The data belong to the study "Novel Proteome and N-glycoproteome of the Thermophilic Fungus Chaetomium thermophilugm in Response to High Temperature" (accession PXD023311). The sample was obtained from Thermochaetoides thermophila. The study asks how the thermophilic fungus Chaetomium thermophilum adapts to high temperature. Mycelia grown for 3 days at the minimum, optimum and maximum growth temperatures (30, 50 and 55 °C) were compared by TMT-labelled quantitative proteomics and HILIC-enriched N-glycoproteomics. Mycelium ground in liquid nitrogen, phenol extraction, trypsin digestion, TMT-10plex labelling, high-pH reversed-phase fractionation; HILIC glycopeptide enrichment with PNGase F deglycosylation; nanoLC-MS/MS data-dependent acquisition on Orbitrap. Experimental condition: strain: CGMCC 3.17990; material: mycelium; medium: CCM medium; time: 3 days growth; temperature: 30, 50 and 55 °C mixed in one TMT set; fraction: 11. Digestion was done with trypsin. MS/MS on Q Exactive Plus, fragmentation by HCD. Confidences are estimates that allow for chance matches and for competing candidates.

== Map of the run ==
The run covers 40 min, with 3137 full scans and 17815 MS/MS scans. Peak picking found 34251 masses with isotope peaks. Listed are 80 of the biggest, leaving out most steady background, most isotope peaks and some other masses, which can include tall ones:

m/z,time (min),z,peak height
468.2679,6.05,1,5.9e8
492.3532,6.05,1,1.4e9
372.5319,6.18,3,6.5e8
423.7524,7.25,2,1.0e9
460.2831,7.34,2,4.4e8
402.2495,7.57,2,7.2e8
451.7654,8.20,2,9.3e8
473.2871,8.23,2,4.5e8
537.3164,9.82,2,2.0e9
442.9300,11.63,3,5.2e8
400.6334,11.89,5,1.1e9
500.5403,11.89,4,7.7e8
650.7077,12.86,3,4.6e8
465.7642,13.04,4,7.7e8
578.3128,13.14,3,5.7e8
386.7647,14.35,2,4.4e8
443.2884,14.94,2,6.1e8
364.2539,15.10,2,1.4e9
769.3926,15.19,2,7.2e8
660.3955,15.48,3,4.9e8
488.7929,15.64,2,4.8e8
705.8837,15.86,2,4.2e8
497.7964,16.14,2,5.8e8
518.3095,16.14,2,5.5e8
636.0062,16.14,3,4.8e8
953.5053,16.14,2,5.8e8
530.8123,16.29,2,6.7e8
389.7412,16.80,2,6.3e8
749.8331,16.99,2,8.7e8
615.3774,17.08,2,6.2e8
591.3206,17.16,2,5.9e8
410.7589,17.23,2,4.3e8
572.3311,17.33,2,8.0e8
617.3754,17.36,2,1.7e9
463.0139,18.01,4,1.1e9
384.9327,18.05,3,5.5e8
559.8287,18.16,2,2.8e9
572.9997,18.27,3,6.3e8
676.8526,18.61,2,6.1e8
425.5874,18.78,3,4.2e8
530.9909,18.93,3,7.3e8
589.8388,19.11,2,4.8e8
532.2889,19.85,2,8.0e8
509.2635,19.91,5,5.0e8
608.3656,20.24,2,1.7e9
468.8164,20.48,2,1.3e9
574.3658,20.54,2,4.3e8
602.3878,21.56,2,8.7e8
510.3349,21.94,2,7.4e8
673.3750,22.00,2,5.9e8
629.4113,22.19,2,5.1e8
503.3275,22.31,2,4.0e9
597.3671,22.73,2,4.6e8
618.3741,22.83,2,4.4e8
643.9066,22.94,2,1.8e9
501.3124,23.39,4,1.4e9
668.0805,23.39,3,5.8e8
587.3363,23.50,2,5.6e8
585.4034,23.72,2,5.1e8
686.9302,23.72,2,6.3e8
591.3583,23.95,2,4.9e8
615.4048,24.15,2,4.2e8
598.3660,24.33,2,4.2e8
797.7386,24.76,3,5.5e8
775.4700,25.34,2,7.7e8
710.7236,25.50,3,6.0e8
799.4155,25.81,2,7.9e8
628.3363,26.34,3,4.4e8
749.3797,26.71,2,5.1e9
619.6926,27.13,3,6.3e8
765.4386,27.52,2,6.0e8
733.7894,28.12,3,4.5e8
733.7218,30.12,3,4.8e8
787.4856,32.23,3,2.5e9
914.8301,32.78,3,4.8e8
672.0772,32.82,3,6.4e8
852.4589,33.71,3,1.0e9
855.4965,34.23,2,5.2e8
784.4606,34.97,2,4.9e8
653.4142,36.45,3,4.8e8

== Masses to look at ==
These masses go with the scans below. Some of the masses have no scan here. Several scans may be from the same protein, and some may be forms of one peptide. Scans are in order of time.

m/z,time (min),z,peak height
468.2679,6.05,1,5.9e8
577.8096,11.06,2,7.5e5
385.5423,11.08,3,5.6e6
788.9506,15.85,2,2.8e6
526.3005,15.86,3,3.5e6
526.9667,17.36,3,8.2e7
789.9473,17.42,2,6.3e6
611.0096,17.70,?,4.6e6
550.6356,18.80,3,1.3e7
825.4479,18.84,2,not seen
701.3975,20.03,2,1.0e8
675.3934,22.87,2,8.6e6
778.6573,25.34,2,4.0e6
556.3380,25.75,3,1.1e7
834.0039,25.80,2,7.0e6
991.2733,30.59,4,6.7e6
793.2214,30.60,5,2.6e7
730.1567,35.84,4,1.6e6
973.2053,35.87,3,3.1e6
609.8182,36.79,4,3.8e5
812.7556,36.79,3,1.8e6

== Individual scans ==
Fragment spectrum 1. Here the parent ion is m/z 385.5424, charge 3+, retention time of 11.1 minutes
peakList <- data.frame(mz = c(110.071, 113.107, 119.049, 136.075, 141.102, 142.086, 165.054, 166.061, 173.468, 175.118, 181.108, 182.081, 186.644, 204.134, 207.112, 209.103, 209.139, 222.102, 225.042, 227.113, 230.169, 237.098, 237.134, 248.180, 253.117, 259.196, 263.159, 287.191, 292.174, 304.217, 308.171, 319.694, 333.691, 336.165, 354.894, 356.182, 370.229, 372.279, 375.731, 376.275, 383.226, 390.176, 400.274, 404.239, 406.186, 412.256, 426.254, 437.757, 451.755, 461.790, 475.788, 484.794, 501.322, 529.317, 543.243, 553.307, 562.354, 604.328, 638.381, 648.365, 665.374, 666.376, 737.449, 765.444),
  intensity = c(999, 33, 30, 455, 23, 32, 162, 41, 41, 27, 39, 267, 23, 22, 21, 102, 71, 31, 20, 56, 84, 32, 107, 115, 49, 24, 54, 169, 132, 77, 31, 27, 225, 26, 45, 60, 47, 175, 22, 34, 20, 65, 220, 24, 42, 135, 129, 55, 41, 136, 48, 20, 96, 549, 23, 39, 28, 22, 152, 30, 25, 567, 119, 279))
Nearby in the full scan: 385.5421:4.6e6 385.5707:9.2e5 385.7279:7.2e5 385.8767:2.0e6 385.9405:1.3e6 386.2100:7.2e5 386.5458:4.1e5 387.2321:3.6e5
Ions assigned:
y1 +Y: 182.081
y2 +A: 253.117
y3 +H: 390.176
b1 +(+229.16)-G: 287.191
b2 +I: 400.274
b3 +E: 529.317
b4 +H: 666.376
b4^2: 333.691
b5 +V: 765.444
b5^2: 383.226
b6^2 +H: 451.755
b4-H2O: 648.365
a1: 259.196
a2: 372.279
a3: 501.322
a4: 638.381
a5: 737.449
internal HA-CO: 181.108
internal HA: 209.103
internal HV-CO: 209.139
internal HV: 237.134
internal VHA: 308.171
H immonium: 110.071
Y immonium: 136.075
cleaved tag: 230.169
Top hit: (+229.16)-GIEHVHAY
ID confidence: secure
Also possible: none close

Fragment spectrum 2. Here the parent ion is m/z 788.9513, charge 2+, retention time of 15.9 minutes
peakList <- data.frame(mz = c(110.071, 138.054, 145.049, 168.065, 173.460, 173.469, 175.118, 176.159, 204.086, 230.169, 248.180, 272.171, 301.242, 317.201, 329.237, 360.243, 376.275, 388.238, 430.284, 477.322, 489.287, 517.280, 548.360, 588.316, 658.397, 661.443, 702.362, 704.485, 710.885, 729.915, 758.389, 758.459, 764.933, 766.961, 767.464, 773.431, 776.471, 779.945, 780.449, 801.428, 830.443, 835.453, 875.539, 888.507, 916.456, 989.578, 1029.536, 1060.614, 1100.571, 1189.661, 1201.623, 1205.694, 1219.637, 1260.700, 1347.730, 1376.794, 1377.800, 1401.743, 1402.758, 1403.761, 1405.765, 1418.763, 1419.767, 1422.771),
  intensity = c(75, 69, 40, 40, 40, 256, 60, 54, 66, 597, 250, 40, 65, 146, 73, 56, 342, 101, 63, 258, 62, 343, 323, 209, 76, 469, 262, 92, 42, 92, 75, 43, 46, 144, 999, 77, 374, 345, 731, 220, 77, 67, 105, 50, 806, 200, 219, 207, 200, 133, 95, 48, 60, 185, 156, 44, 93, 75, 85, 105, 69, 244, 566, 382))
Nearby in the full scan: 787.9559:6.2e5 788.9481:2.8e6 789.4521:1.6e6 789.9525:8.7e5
Ions assigned:
y1 +K(+229.16): 376.275
y2 +T: 477.322
y3 +A: 548.360
y4 +I: 661.443
y5 +D: 776.471
y6 +V: 875.539
y7 +N: 989.578
y8 +A: 1060.614
y9 +E: 1189.661
y10 +A: 1260.700
b1 +(+229.16)-S: 317.201
b2 +A: 388.238
b3 +E: 517.280
b4 +A: 588.316
b5 +N: 702.362
b6 +V: 801.428
b7 +D: 916.456
b8 +I: 1029.536
b9 +A: 1100.571
b10 +T: 1201.623
y5-H2O: 758.459
a2: 360.243
a3: 489.287
a6: 773.431
precursor-H2O^2: 779.945
cleaved tag: 230.169
Top hit: (+229.16)-SAEANVDIATK(+229.16)
ID confidence: secure
Also possible: none close

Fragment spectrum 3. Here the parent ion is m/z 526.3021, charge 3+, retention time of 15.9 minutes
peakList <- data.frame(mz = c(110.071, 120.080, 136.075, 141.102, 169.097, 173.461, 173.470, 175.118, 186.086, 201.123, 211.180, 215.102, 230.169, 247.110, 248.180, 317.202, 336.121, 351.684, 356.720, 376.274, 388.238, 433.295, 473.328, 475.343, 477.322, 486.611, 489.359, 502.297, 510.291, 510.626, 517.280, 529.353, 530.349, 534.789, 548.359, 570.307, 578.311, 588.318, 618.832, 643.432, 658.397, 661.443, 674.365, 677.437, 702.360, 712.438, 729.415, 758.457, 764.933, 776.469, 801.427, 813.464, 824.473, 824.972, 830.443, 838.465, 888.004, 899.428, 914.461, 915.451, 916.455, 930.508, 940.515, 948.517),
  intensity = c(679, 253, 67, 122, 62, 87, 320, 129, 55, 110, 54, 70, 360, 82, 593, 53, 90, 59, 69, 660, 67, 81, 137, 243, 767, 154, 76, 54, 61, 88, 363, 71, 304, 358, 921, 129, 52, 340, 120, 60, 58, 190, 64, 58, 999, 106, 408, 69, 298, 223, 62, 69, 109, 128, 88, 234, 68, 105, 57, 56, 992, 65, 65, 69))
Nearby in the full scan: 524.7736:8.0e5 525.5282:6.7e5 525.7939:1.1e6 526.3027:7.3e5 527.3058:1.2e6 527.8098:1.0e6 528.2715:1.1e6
The same neutral mass as scan 2, at another charge and at about the same time. The peaks in common include that scan's b5, b6, b7, y1, y2, y3, y4 and y5.
Ions assigned:
y1 +K(+229.16): 376.274
y2 +T: 477.322
y3 +A: 548.359
y4 +I: 661.443
y5 +D: 776.469
b1 +(+229.16)-S: 317.202
b2 +A: 388.238
b3 +E: 517.280
b4 +A: 588.318
b5 +N: 702.360
b6 +V: 801.427
b7 +D: 916.455
y3-H2O: 530.349
y4-H2O: 643.432
y5-H2O: 758.457
b4-H2O: 570.307
b7-NH3: 899.428
a5: 674.365
internal AN: 186.086
internal VD: 215.102
cleaved tag: 230.169
Top hit: (+229.16)-SAEANVDIATK(+229.16)
ID confidence: secure
Also possible: none close

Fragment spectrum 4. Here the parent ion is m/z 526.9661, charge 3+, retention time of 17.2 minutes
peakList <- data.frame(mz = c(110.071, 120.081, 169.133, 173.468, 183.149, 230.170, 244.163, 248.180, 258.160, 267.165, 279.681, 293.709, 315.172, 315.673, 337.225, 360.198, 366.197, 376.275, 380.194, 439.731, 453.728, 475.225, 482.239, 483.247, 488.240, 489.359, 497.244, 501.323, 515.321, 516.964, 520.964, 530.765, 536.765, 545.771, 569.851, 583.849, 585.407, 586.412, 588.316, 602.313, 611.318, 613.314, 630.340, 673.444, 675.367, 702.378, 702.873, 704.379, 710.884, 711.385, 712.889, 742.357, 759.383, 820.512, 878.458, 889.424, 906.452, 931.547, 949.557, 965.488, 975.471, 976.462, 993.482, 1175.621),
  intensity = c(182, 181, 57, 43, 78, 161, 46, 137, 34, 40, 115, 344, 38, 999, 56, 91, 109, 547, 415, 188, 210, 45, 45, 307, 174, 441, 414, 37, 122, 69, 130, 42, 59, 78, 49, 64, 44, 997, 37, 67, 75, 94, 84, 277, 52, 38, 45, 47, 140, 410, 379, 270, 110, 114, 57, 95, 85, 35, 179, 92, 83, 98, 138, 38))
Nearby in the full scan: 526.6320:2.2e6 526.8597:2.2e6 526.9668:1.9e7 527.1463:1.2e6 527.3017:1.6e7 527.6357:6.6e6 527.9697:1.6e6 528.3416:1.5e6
Ions assigned:
y1 +K(+229.16): 376.275
y2 +L: 489.359
y3 +P: 586.412
y3^2: 293.709
y4 +S: 673.444
y4^2: 337.225
y5 +F: 820.512
y6 +E: 949.557
b2^2 +(+229.16)-RE: 258.160
b3 +D: 630.340
b3^2: 315.673
b4 +E: 759.383
b4^2: 380.194
b5 +F: 906.452
b5^2: 453.728
b6 +S: 993.482
b6^2: 497.244
b7^2 +P: 545.771
b8^2 +L: 602.313
y6-H2O: 931.547
y8-H2O: 1175.621
y8-H2O^2: 588.316
b3-NH3: 613.314
b4-NH3: 742.357
b5-NH3: 889.424
b6-H2O: 975.471
b6-NH3: 976.462
b6-H2O^2: 488.240
b7-H2O^2: 536.765
a5: 878.458
a6: 965.488
precursor-H2O^3: 520.964
F immonium: 120.081
cleaved tag: 230.170
Top hit: (+229.16)-REDEFSPLK(+229.16)
ID confidence: secure
Also possible: none close

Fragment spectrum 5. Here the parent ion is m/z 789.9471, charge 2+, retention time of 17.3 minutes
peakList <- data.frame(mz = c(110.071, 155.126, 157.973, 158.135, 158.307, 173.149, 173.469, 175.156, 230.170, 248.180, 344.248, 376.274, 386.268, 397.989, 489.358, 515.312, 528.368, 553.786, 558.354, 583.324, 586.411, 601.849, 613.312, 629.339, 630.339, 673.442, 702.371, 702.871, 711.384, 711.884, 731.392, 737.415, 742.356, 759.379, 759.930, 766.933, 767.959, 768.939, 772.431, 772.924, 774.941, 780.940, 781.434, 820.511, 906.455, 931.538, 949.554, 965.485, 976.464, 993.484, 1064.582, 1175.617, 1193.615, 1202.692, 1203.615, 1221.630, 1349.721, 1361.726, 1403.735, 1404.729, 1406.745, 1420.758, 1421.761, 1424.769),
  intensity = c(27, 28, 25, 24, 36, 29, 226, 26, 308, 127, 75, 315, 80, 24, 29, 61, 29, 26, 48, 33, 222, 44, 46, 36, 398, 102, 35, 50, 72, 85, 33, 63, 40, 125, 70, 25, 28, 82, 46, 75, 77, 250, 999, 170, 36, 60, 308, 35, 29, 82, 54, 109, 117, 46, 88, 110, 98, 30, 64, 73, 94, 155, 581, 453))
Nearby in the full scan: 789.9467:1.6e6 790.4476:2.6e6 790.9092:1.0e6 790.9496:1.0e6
The same neutral mass as scan 4, in a different charge state and at about the same time. Shared peaks include scan 4's b5, b6, y1, y2, y3, y4, y5 and y6.
Ions assigned:
y1 +K(+229.16): 376.274
y2 +L: 489.358
y3 +P: 586.411
y4 +S: 673.442
y5 +F: 820.511
y6 +E: 949.554
y7 +D: 1064.582
y8 +E: 1193.615
b1 +(+229.16)-R: 386.268
b2 +E: 515.312
b3 +D: 630.339
b4 +E: 759.379
b5 +F: 906.455
b6 +S: 993.484
b8 +PL: 1203.615
y6-H2O: 931.538
y8-H2O: 1175.617
b3-NH3: 613.312
b4-NH3: 742.356
a6: 965.485
precursor-H2O^2: 780.940
precursor-NH3^2: 781.434
cleaved tag: 230.170
Top hit: (+229.16)-REDEFSPLK(+229.16)
ID confidence: secure
Also possible: none close

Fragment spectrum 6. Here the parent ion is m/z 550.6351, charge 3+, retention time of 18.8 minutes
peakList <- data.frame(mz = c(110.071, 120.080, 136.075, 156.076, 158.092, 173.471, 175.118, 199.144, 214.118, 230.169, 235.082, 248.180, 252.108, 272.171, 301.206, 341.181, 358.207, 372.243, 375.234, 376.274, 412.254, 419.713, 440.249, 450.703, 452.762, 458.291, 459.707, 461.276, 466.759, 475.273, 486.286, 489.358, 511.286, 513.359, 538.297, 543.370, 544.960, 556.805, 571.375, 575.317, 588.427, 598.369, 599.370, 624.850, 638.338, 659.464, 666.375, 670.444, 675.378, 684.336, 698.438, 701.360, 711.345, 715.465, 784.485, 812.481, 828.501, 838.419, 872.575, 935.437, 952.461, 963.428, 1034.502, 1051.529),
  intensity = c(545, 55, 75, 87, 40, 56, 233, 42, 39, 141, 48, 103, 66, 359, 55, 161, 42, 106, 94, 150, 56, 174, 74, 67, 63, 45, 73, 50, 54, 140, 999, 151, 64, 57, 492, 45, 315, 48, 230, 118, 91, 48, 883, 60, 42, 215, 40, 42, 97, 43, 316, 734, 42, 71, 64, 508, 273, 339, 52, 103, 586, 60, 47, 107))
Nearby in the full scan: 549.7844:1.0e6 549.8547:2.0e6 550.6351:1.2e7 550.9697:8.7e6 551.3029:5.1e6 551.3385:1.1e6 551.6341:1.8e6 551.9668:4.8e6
Ions assigned:
y1 +R: 175.118
y3 +SI: 375.234
y4 +Y: 538.297
y5 +Y: 701.360
y6 +H: 838.419
y6^2: 419.713
y7 +N: 952.461
y8 +V: 1051.529
b1 +(+229.16)-A: 301.206
b2 +A: 372.243
b3 +N: 486.286
b4 +I: 599.370
b5 +V: 698.438
b6 +N: 812.481
b7^2 +H: 475.273
b8^2 +Y: 556.805
b9^2 +Y: 638.338
y1-NH3: 158.092
y3-NH3: 358.207
y5-NH3: 684.336
y7-NH3: 935.437
y8-NH3: 1034.502
b7-NH3^2: 466.759
a3: 458.291
a4: 571.375
a5: 670.444
a6: 784.485
precursor-NH3^3: 544.960
internal VN: 214.118
internal NH: 252.108
H immonium: 110.071
Y immonium: 136.075
cleaved tag: 230.169
Top hit: (+229.16)-AANIVNHYYSIR
ID confidence: secure
Also possible: none close

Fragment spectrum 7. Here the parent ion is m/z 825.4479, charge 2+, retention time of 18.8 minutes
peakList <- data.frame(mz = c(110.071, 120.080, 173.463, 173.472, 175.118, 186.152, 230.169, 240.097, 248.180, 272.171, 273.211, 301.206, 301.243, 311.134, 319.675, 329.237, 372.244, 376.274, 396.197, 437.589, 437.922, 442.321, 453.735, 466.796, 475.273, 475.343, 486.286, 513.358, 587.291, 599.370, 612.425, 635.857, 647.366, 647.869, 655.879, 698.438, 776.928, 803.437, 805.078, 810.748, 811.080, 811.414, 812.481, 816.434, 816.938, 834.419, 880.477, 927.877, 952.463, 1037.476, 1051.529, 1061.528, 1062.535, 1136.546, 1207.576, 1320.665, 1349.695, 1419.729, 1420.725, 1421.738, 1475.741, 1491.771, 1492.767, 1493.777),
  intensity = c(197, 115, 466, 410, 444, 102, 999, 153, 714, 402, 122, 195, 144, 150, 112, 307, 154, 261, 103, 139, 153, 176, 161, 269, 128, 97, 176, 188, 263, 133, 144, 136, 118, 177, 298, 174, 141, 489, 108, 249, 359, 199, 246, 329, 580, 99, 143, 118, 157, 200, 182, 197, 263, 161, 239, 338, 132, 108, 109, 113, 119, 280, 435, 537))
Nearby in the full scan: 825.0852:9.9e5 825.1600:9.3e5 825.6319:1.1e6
The same neutral mass as scan 6, in a different charge state and at about the same time. Shared peaks include that scan's b3, b4, b5, b6, b7^2, y1, y7 and y8.
Ions assigned:
y1 +R: 175.118
y7: 952.463
y8 +V: 1051.529
y11 +ANI: 1349.695
b1 +(+229.16)-A: 301.206
b2 +A: 372.244
b3 +N: 486.286
b4 +I: 599.370
b5 +V: 698.438
b6 +N: 812.481
b7^2 +H: 475.273
a1: 273.211
precursor-NH3^2: 816.938
H immonium: 110.071
cleaved tag: 230.169
Top hit: (+229.16)-AANIVNHYYSIR
ID confidence: secure
Also possible: none close

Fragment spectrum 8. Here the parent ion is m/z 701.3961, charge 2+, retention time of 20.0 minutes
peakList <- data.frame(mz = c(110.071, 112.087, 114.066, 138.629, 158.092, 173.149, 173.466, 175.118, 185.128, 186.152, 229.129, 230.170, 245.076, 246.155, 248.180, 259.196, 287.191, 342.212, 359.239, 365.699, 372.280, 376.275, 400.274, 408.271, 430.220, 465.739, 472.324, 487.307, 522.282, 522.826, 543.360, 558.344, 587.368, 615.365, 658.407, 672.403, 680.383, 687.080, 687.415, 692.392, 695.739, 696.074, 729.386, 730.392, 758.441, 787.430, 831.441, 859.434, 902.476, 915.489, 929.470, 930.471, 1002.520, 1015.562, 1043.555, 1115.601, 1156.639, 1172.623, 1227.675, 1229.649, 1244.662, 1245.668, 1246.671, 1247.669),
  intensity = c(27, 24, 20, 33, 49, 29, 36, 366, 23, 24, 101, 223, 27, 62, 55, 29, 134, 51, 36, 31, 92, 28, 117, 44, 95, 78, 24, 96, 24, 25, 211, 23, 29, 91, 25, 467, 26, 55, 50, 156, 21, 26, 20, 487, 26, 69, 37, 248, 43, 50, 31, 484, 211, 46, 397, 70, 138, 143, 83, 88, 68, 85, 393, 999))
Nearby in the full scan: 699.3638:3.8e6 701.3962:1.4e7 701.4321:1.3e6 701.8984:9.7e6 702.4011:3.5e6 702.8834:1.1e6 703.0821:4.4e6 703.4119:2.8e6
Ions assigned:
y1 +R: 175.118
y2 +A: 246.155
y3 +I: 359.239
y4 +L: 472.324
y5 +A: 543.360
y6 +E: 672.403
y7 +D: 787.430
y8 +Q: 915.489
y9 +S: 1002.520
y10 +L: 1115.601
b1 +(+229.16)-G: 287.191
b2 +L: 400.274
b3 +S: 487.307
b4 +Q: 615.365
b5 +D: 730.392
b6 +E: 859.434
b7 +A: 930.471
b8 +L: 1043.555
b9 +I: 1156.639
b10 +A: 1227.675
y1-NH3: 158.092
y2-NH3: 229.129
y3-NH3: 342.212
a1: 259.196
a2: 372.280
a4: 587.368
a6: 831.441
a7: 902.476
a8: 1015.562
precursor-H2O^2: 692.392
internal AL: 185.128
internal DE: 245.076
R-NH3 immonium: 112.087
cleaved tag: 230.170
Top hit: (+229.16)-GLSQDEALIAR
ID confidence: secure
Also possible: none close

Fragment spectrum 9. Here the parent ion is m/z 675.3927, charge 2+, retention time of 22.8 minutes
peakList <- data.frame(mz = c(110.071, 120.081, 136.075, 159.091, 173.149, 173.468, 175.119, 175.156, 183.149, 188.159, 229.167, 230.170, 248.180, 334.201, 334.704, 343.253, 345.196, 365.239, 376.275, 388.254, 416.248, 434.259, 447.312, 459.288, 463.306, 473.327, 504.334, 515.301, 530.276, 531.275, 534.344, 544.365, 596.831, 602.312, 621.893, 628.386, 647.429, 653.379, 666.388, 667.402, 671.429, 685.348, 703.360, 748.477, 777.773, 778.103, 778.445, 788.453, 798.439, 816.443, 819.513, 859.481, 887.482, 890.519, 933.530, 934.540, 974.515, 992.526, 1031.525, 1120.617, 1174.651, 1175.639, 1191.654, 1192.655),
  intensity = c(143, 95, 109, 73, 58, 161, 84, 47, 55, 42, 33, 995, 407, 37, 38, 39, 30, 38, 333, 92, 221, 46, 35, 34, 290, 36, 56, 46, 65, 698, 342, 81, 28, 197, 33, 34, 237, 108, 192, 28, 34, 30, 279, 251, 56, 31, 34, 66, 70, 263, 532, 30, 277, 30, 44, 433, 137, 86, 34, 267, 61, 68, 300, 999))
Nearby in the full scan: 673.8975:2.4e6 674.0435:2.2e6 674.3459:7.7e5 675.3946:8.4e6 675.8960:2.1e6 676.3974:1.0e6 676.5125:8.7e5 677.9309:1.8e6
Ions assigned:
y1 +K(+229.16): 376.275
y2 +S: 463.306
y3 +A: 534.344
y4 +L: 647.429
y5 +T: 748.477
y6 +A: 819.513
y7 +D: 934.540
b1 +(+229.16)-W: 416.248
b2 +D: 531.275
b3 +A: 602.312
b4 +T: 703.360
b5 +L: 816.443
b6 +A: 887.482
b7 +S: 974.515
b4-H2O: 685.348
b5-H2O: 798.439
a1: 388.254
a5: 788.453
a6: 859.481
precursor-H2O^2: 666.388
W immonium: 159.091
cleaved tag: 230.170
Top hit: (+229.16)-WDATLASK(+229.16)
ID confidence: secure
Also possible: none close

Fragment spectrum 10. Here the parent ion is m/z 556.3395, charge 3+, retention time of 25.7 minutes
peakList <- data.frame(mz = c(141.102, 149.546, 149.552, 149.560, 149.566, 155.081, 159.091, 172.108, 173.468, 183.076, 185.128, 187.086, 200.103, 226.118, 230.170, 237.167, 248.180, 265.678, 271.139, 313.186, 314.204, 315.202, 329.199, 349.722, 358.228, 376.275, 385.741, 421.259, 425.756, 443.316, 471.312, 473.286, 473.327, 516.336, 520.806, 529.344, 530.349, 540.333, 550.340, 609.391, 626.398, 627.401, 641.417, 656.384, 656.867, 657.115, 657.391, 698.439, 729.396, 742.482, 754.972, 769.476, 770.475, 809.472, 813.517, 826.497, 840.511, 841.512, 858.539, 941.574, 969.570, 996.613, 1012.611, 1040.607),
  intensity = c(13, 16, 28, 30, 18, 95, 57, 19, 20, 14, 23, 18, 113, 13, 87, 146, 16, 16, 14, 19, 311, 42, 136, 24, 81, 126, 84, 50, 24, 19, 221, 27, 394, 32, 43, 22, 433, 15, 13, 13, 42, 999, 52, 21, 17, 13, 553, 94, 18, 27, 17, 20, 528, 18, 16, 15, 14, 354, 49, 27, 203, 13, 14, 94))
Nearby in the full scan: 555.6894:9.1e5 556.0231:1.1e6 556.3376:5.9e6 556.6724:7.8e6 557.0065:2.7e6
Ions assigned:
y1 +K(+229.16): 376.275
y2 +P: 473.327
y2^2: 237.167
y3 +G: 530.349
y3^2: 265.678
y4 +P: 627.401
y4^2: 314.204
y5 +A: 698.439
y5^2: 349.722
y6 +Q: 826.497
b1 +(+229.16)-Q: 358.228
b2 +L: 471.312
b3 +W: 657.391
b4 +L: 770.475
b5 +A: 841.512
b6 +Q: 969.570
b7 +A: 1040.607
y4-H2O: 609.391
y6-NH3: 809.472
a2: 443.316
a4: 742.482
a5: 813.517
a6: 941.574
a7: 1012.611
precursor-H2O^3: 550.340
internal PG: 155.081
internal AQ-CO: 172.108
internal LA: 185.128
internal AQ: 200.103
internal APG: 226.118
internal AQA: 271.139
internal LAQ: 313.186
W immonium: 159.091
cleaved tag: 230.170
Top hit: (+229.16)-QLWLAQAPGPK(+229.16)
ID confidence: secure
Also possible: none close

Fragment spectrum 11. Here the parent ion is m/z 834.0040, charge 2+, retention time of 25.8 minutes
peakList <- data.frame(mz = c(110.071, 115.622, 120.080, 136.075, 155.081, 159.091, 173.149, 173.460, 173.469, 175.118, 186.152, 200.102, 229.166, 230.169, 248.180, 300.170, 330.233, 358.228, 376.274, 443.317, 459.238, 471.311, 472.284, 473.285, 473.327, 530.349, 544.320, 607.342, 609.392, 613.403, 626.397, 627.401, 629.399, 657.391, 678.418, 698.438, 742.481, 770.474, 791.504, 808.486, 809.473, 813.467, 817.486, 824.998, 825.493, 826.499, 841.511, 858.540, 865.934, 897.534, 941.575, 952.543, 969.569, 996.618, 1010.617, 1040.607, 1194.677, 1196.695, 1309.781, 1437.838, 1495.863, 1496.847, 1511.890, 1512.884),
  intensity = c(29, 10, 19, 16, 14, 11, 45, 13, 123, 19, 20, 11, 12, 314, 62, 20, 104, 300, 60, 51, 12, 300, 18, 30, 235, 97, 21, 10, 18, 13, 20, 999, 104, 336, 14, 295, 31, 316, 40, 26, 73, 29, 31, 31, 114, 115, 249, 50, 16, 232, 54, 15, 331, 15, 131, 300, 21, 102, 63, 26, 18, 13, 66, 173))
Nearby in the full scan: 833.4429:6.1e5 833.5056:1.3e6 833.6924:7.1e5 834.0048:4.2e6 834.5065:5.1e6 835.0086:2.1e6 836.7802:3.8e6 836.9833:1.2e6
Same neutral mass as scan 10, at another charge and at about the same time. The peaks in common include scan 10's b6, b7, y1, y2, y3, y4, y5 and y6.
Ions assigned:
y1 +K(+229.16): 376.274
y2 +P: 473.327
y3 +G: 530.349
y4 +P: 627.401
y5 +A: 698.438
y6 +Q: 826.499
y7 +A: 897.534
y8 +L: 1010.617
y9 +W: 1196.695
y10 +L: 1309.781
b1 +(+229.16)-Q: 358.228
b2 +L: 471.311
b3 +W: 657.391
b4 +L: 770.474
b5 +A: 841.511
b6 +Q: 969.569
b7 +A: 1040.607
b9 +PG: 1194.677
y4-H2O: 609.392
y6-NH3: 809.473
b6-NH3: 952.543
a1: 330.233
a2: 443.317
a3: 629.399
a4: 742.481
a6: 941.575
precursor-H2O^2: 824.998
precursor-NH3^2: 825.493
internal PG: 155.081
internal AQ: 200.102
internal LW: 300.170
W immonium: 159.091
cleaved tag: 230.169
Top hit: (+229.16)-QLWLAQAPGPK(+229.16)
ID confidence: secure
Also possible: none close

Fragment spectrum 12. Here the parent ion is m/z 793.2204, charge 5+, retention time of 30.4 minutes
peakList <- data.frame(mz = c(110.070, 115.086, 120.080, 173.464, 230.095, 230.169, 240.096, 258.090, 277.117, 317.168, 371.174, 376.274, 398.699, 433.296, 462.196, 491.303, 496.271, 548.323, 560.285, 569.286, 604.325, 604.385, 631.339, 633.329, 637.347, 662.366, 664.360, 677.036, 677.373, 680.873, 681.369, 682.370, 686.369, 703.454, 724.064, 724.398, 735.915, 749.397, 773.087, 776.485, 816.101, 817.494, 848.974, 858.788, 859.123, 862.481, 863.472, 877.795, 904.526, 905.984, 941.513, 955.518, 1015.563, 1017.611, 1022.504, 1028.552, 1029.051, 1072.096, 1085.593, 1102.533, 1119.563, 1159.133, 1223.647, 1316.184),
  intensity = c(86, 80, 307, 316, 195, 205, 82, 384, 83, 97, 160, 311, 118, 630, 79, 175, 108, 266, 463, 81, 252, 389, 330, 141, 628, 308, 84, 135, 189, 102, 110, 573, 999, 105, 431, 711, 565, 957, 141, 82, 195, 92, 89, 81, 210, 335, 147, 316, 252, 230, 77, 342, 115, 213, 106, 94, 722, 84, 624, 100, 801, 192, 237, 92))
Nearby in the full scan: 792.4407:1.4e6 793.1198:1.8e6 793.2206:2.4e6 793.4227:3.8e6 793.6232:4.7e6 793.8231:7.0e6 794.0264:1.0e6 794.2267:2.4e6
Ions assigned:
y1 +K(+229.16): 376.274
y2 +G: 433.296
y3 +D: 548.323
y4 +N: 662.366
y5 +S: 749.397
y6 +I: 862.481
y7 +C(+57.02): 1022.504
y8 +P: 1119.563
y8^2: 560.285
b2 +(+229.16)-EH: 496.271
b3 +H: 633.329
b3^2: 317.168
b4^2 +Y: 398.699
b8^2: 735.915
b11^2 +PEN: 905.984
b11^3: 604.325
b12^2 +V: 955.518
b12^3: 637.347
b13^2 +F: 1029.051
b13^3: 686.369
b14^2 +I: 1085.593
b14^3: 724.064
b15^2 +F: 1159.133
b15^3: 773.087
b16^2 +E: 1223.647
b16^3: 816.101
b17^3 +Q: 858.788
b18^2 +G: 1316.184
b18^3: 877.795
y8-NH3: 1102.533
internal PC(+57.02)-CO: 230.095
internal PC(+57.02): 258.090
internal FE: 277.117
internal LPC(+57.02): 371.174
internal FEQG: 462.196
H immonium: 110.070
F immonium: 120.080
cleaved tag: 230.169
b14^3 isotope: 724.398
b17^3 isotope: 859.123
Top hit: (+229.16)-EHHYFGLK(+229.16)PENVFIFEQGVLPC(+57.02)ISNDGK(+229.16)
ID confidence: secure
Also possible: none close

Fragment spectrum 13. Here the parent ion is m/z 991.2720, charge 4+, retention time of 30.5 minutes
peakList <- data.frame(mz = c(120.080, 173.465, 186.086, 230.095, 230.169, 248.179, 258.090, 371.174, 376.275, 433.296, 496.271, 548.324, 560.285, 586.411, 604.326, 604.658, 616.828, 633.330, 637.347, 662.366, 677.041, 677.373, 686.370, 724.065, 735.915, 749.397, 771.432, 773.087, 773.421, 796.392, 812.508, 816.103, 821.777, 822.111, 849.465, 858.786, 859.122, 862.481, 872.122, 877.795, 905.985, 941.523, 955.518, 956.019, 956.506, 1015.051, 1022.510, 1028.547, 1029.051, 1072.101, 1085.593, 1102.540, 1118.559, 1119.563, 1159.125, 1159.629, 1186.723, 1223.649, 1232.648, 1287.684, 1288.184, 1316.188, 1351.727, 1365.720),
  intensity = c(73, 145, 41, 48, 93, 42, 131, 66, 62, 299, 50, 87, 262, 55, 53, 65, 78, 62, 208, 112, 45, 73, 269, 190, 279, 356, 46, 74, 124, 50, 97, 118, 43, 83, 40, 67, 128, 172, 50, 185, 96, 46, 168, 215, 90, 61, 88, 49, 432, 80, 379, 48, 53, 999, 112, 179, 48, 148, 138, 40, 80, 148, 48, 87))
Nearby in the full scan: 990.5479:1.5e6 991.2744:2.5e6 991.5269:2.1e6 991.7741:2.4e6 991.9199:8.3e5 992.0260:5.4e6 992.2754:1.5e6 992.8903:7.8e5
The same neutral mass as scan 12, at another charge and at about the same time. Shared peaks include scan 12's y2, y3, y4, y5, y6, y7, y8 and y8^2.
Ions assigned:
y1 +K(+229.16): 376.275
y2 +G: 433.296
y3 +D: 548.324
y4 +N: 662.366
y5 +S: 749.397
y6 +I: 862.481
y7 +C(+57.02): 1022.510
y8 +P: 1119.563
y8^2: 560.285
y9 +L: 1232.648
y9^2: 616.828
b2 +(+229.16)-EH: 496.271
b3 +H: 633.330
b4 +Y: 796.392
b8^2: 735.915
b11^2 +PEN: 905.985
b11^3: 604.326
b12^2 +V: 955.518
b12^3: 637.347
b13^2 +F: 1029.051
b13^3: 686.370
b14^2 +I: 1085.593
b14^3: 724.065
b15^2 +F: 1159.125
b15^3: 773.087
b16^2 +E: 1223.649
b16^3: 816.103
b17^2 +Q: 1287.684
b17^3: 858.786
b18^2 +G: 1316.188
b18^3: 877.795
b19^2 +V: 1365.720
y8-NH3: 1102.540
internal QG: 186.086
internal PC(+57.02)-CO: 230.095
internal PC(+57.02): 258.090
internal LPC(+57.02): 371.174
F immonium: 120.080
cleaved tag: 230.169
b11^3 isotope: 604.658
b15^3 isotope: 773.421
b17^3 isotope: 859.122
b12^2 isotope: 956.019
b15^2 isotope: 1159.629
b17^2 isotope: 1288.184
Top hit: (+229.16)-EHHYFGLK(+229.16)PENVFIFEQGVLPC(+57.02)ISNDGK(+229.16)
ID confidence: secure
Also possible: none close

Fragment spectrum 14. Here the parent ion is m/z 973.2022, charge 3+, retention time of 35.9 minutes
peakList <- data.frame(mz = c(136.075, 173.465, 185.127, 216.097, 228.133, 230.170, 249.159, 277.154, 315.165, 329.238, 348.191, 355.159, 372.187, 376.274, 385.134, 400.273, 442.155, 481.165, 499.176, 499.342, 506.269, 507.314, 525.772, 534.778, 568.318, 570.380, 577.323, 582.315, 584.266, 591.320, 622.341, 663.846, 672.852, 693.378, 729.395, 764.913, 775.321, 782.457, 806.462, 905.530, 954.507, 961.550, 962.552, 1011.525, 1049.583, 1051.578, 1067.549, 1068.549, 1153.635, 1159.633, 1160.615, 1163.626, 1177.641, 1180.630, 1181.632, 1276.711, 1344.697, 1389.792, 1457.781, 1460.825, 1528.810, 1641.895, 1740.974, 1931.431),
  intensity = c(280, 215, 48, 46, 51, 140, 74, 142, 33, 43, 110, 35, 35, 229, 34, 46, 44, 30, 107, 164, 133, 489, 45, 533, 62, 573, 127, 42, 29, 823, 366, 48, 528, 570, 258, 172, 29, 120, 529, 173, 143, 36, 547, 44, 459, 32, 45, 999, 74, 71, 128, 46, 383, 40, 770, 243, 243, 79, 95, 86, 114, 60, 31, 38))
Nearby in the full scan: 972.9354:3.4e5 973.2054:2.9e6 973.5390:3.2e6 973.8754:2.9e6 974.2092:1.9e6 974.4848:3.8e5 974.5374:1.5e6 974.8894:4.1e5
Ions assigned:
y1 +K(+229.16): 376.274
y2 +M: 507.314
y3 +D: 622.341
y4 +A: 693.378
y5 +L: 806.462
y6 +V: 905.530
y7 +G: 962.552
y8 +S: 1049.583
y9 +Q: 1177.641
y10 +V: 1276.711
y11 +L: 1389.792
y12 +A: 1460.825
b1 +(+229.16)-V: 329.238
b2 +A: 400.273
b3 +V: 499.342
b4 +A: 570.380
b6 +PD: 782.457
b8 +GN(+0.98): 954.507
b9 +G: 1011.525
b10 +G: 1068.549
b11 +I: 1181.632
b12 +Y: 1344.697
b13 +L: 1457.781
b14 +A: 1528.810
b15 +L: 1641.895
b16 +V: 1740.974
y9-H2O: 1159.633
y9-NH3: 1160.615
b11-H2O: 1163.626
a11: 1153.635
internal LA: 185.127
internal QS: 216.097
internal VQ: 228.133
internal IY-CO: 249.159
internal IY: 277.154
internal VQS: 315.165
internal YLA: 348.191
internal VQSG: 372.187
internal PDGN(+0.98): 385.134
internal PDGN(+0.98)G: 442.155
internal PDGN(+0.98)GG: 499.176
Y immonium: 136.075
cleaved tag: 230.170
Top hit: (+229.16)-VAVAPDGN(+0.98)GGIYLALVQSGVLADMK(+229.16)
ID confidence: probable
Also possible: none close

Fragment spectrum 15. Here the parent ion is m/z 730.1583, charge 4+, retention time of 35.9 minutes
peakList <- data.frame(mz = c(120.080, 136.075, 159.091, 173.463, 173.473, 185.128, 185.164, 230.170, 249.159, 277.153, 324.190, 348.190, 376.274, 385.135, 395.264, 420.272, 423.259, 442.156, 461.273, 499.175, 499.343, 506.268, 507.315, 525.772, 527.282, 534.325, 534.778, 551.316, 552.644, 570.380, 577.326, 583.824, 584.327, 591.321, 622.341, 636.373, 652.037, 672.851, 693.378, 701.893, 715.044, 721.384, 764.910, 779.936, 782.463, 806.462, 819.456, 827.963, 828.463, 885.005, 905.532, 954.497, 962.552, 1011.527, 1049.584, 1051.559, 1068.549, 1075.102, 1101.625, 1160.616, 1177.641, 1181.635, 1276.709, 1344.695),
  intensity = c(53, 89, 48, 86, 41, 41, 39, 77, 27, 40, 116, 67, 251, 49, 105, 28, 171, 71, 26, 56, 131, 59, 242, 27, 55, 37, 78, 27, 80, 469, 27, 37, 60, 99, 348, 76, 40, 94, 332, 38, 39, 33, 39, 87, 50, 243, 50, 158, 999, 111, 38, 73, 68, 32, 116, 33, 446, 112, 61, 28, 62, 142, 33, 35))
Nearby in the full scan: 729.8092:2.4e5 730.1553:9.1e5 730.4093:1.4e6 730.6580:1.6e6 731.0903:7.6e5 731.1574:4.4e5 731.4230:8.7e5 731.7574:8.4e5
Same neutral mass as scan 14, in a different charge state and at about the same time. Shared peaks include that scan's y3, y4, y5, y6, y7, y8, y9 and y10.
Ions assigned:
y1 +K(+229.16): 376.274
y2 +M: 507.315
y3 +D: 622.341
y4 +A: 693.378
y5 +L: 806.462
y6 +V: 905.532
y7 +G: 962.552
y8 +S: 1049.584
y9 +Q: 1177.641
y10 +V: 1276.709
b3 +(+229.16)-VAV: 499.343
b4 +A: 570.380
b6 +PD: 782.463
b9 +GN(+0.98)G: 1011.527
b10 +G: 1068.549
b11 +I: 1181.635
b12 +Y: 1344.695
y9-NH3: 1160.616
internal LA: 185.128
internal IY-CO: 249.159
internal IY: 277.153
internal YLA: 348.190
internal PDGN(+0.98): 385.135
internal PDGN(+0.98)G: 442.156
internal IYLA: 461.273
internal PDGN(+0.98)GG: 499.175
Y immonium: 136.075
cleaved tag: 230.170
Top hit: (+229.16)-VAVAPDGN(+0.98)GGIYLALVQSGVLADMK(+229.16)
ID confidence: probable
Also possible: none close

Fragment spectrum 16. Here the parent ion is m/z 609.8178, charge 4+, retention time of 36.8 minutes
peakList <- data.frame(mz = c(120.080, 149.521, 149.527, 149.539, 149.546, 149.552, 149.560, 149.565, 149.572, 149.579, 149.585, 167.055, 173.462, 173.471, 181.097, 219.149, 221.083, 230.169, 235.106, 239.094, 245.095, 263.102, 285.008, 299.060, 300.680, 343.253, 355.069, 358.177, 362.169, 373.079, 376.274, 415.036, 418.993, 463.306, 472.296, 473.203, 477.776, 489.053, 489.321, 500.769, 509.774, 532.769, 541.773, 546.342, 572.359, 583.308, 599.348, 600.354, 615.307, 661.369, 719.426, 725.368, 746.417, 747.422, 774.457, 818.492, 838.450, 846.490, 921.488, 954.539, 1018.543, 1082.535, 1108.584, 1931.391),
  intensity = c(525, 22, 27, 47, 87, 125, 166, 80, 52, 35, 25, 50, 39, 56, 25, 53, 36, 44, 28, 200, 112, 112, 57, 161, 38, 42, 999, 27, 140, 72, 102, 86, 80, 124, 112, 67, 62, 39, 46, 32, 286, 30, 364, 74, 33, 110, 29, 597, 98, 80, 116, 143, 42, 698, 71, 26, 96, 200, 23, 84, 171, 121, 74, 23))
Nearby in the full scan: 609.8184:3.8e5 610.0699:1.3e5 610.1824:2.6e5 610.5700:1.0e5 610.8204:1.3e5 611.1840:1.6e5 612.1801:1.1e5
Ions assigned:
y1 +K(+229.16): 376.274
y2 +S: 463.306
y4 +DM(+15.99): 725.368
y5 +L: 838.450
y7 +PM(+15.99): 1082.535
y7^2: 541.773
y8^2 +F: 615.307
b1 +(+229.16)-L: 343.253
b2 +E: 472.296
b3 +Q: 600.354
b4 +F: 747.422
b5 +V: 846.490
b7 +FD: 1108.584
y3-CH4SO: 546.342
y4-CH4SO: 661.369
y5-CH4SO: 774.457
y6-CH4SO: 921.488
y7-CH4SO: 1018.543
y7-CH4SO^2: 509.774
y7-H2O^2: 532.769
y8-CH4SO^2: 583.308
a3: 572.359
a4: 719.426
a5: 818.492
internal FD-CO: 235.106
internal PM(+15.99): 245.095
internal FD: 263.102
internal PM(+15.99)L: 358.177
internal VFD: 362.169
internal PM(+15.99)LD: 473.203
F immonium: 120.080
cleaved tag: 230.169
Top hit: (+229.16)-LEQFVFDVFPM(+15.99)LDM(+15.99)SK(+229.16)
ID confidence: secure
Also possible: none close

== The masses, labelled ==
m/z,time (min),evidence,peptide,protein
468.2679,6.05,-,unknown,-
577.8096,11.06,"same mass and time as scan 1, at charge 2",(+229.16)-GIEHVHAY,UDP-N-acetylglucosamine diphosphorylase (G0SCW5)
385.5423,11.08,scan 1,(+229.16)-GIEHVHAY,UDP-N-acetylglucosamine diphosphorylase (G0SCW5)
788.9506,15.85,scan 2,(+229.16)-SAEANVDIATK(+229.16),UDP-N-acetylglucosamine diphosphorylase (G0SCW5)
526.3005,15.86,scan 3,(+229.16)-SAEANVDIATK(+229.16),UDP-N-acetylglucosamine diphosphorylase (G0SCW5)
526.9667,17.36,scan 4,(+229.16)-REDEFSPLK(+229.16),UDP-N-acetylglucosamine diphosphorylase (G0SCW5)
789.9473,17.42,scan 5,(+229.16)-REDEFSPLK(+229.16),UDP-N-acetylglucosamine diphosphorylase (G0SCW5)
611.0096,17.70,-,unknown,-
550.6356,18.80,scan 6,(+229.16)-AANIVNHYYSIR,UDP-N-acetylglucosamine diphosphorylase (G0SCW5)
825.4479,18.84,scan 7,(+229.16)-AANIVNHYYSIR,UDP-N-acetylglucosamine diphosphorylase (G0SCW5)
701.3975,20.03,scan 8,(+229.16)-GLSQDEALIAR,Peptidase A1 domain-containing protein (G0S3I8)
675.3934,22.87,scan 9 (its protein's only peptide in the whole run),(+229.16)-WDATLASK(+229.16),"glucan endo-1,3-beta-D-glucosidase (G0RZS2) (rests on one peptide)"
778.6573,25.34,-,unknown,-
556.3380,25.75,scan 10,(+229.16)-QLWLAQAPGPK(+229.16),Peptidase A1 domain-containing protein (G0S3I8)
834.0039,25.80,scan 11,(+229.16)-QLWLAQAPGPK(+229.16),Peptidase A1 domain-containing protein (G0S3I8)
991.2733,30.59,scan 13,(+229.16)-EHHYFGLK(+229.16)PENVFIFEQGVLPC(+57.02)ISNDGK(+229.16),UDP-N-acetylglucosamine diphosphorylase (G0SCW5)
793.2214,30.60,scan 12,(+229.16)-EHHYFGLK(+229.16)PENVFIFEQGVLPC(+57.02)ISNDGK(+229.16),UDP-N-acetylglucosamine diphosphorylase (G0SCW5)
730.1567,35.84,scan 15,(+229.16)-VAVAPDGN(+0.98)GGIYLALVQSGVLADMK(+229.16),UDP-N-acetylglucosamine diphosphorylase (G0SCW5)
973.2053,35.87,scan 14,(+229.16)-VAVAPDGN(+0.98)GGIYLALVQSGVLADMK(+229.16),UDP-N-acetylglucosamine diphosphorylase (G0SCW5)
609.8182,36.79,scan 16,(+229.16)-LEQFVFDVFPM(+15.99)LDM(+15.99)SK(+229.16),UDP-N-acetylglucosamine diphosphorylase (G0SCW5)
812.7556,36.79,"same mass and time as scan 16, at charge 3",(+229.16)-LEQFVFDVFPM(+15.99)LDM(+15.99)SK(+229.16),UDP-N-acetylglucosamine diphosphorylase (G0SCW5)

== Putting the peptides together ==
- Scans 1, 2, 3, 4, 5, 6, 7, 12, 13, 14, 15 and 16: 7 peptides of UDP-N-acetylglucosamine diphosphorylase (CTHT_0058610, G0SCW5, Chaetomium thermophilum). These scans cover residues 188-215, 224-248, 251-258, 276-286, 335-346, 388-403 and 411-419 of its 486 residues.
- Scans 8, 10 and 11: 2 peptides of Peptidase A1 domain-containing protein (CTHT_0021410, G0S3I8, Chaetomium thermophilum). These scans cover residues 414-424 and 458-468 of its 529 residues.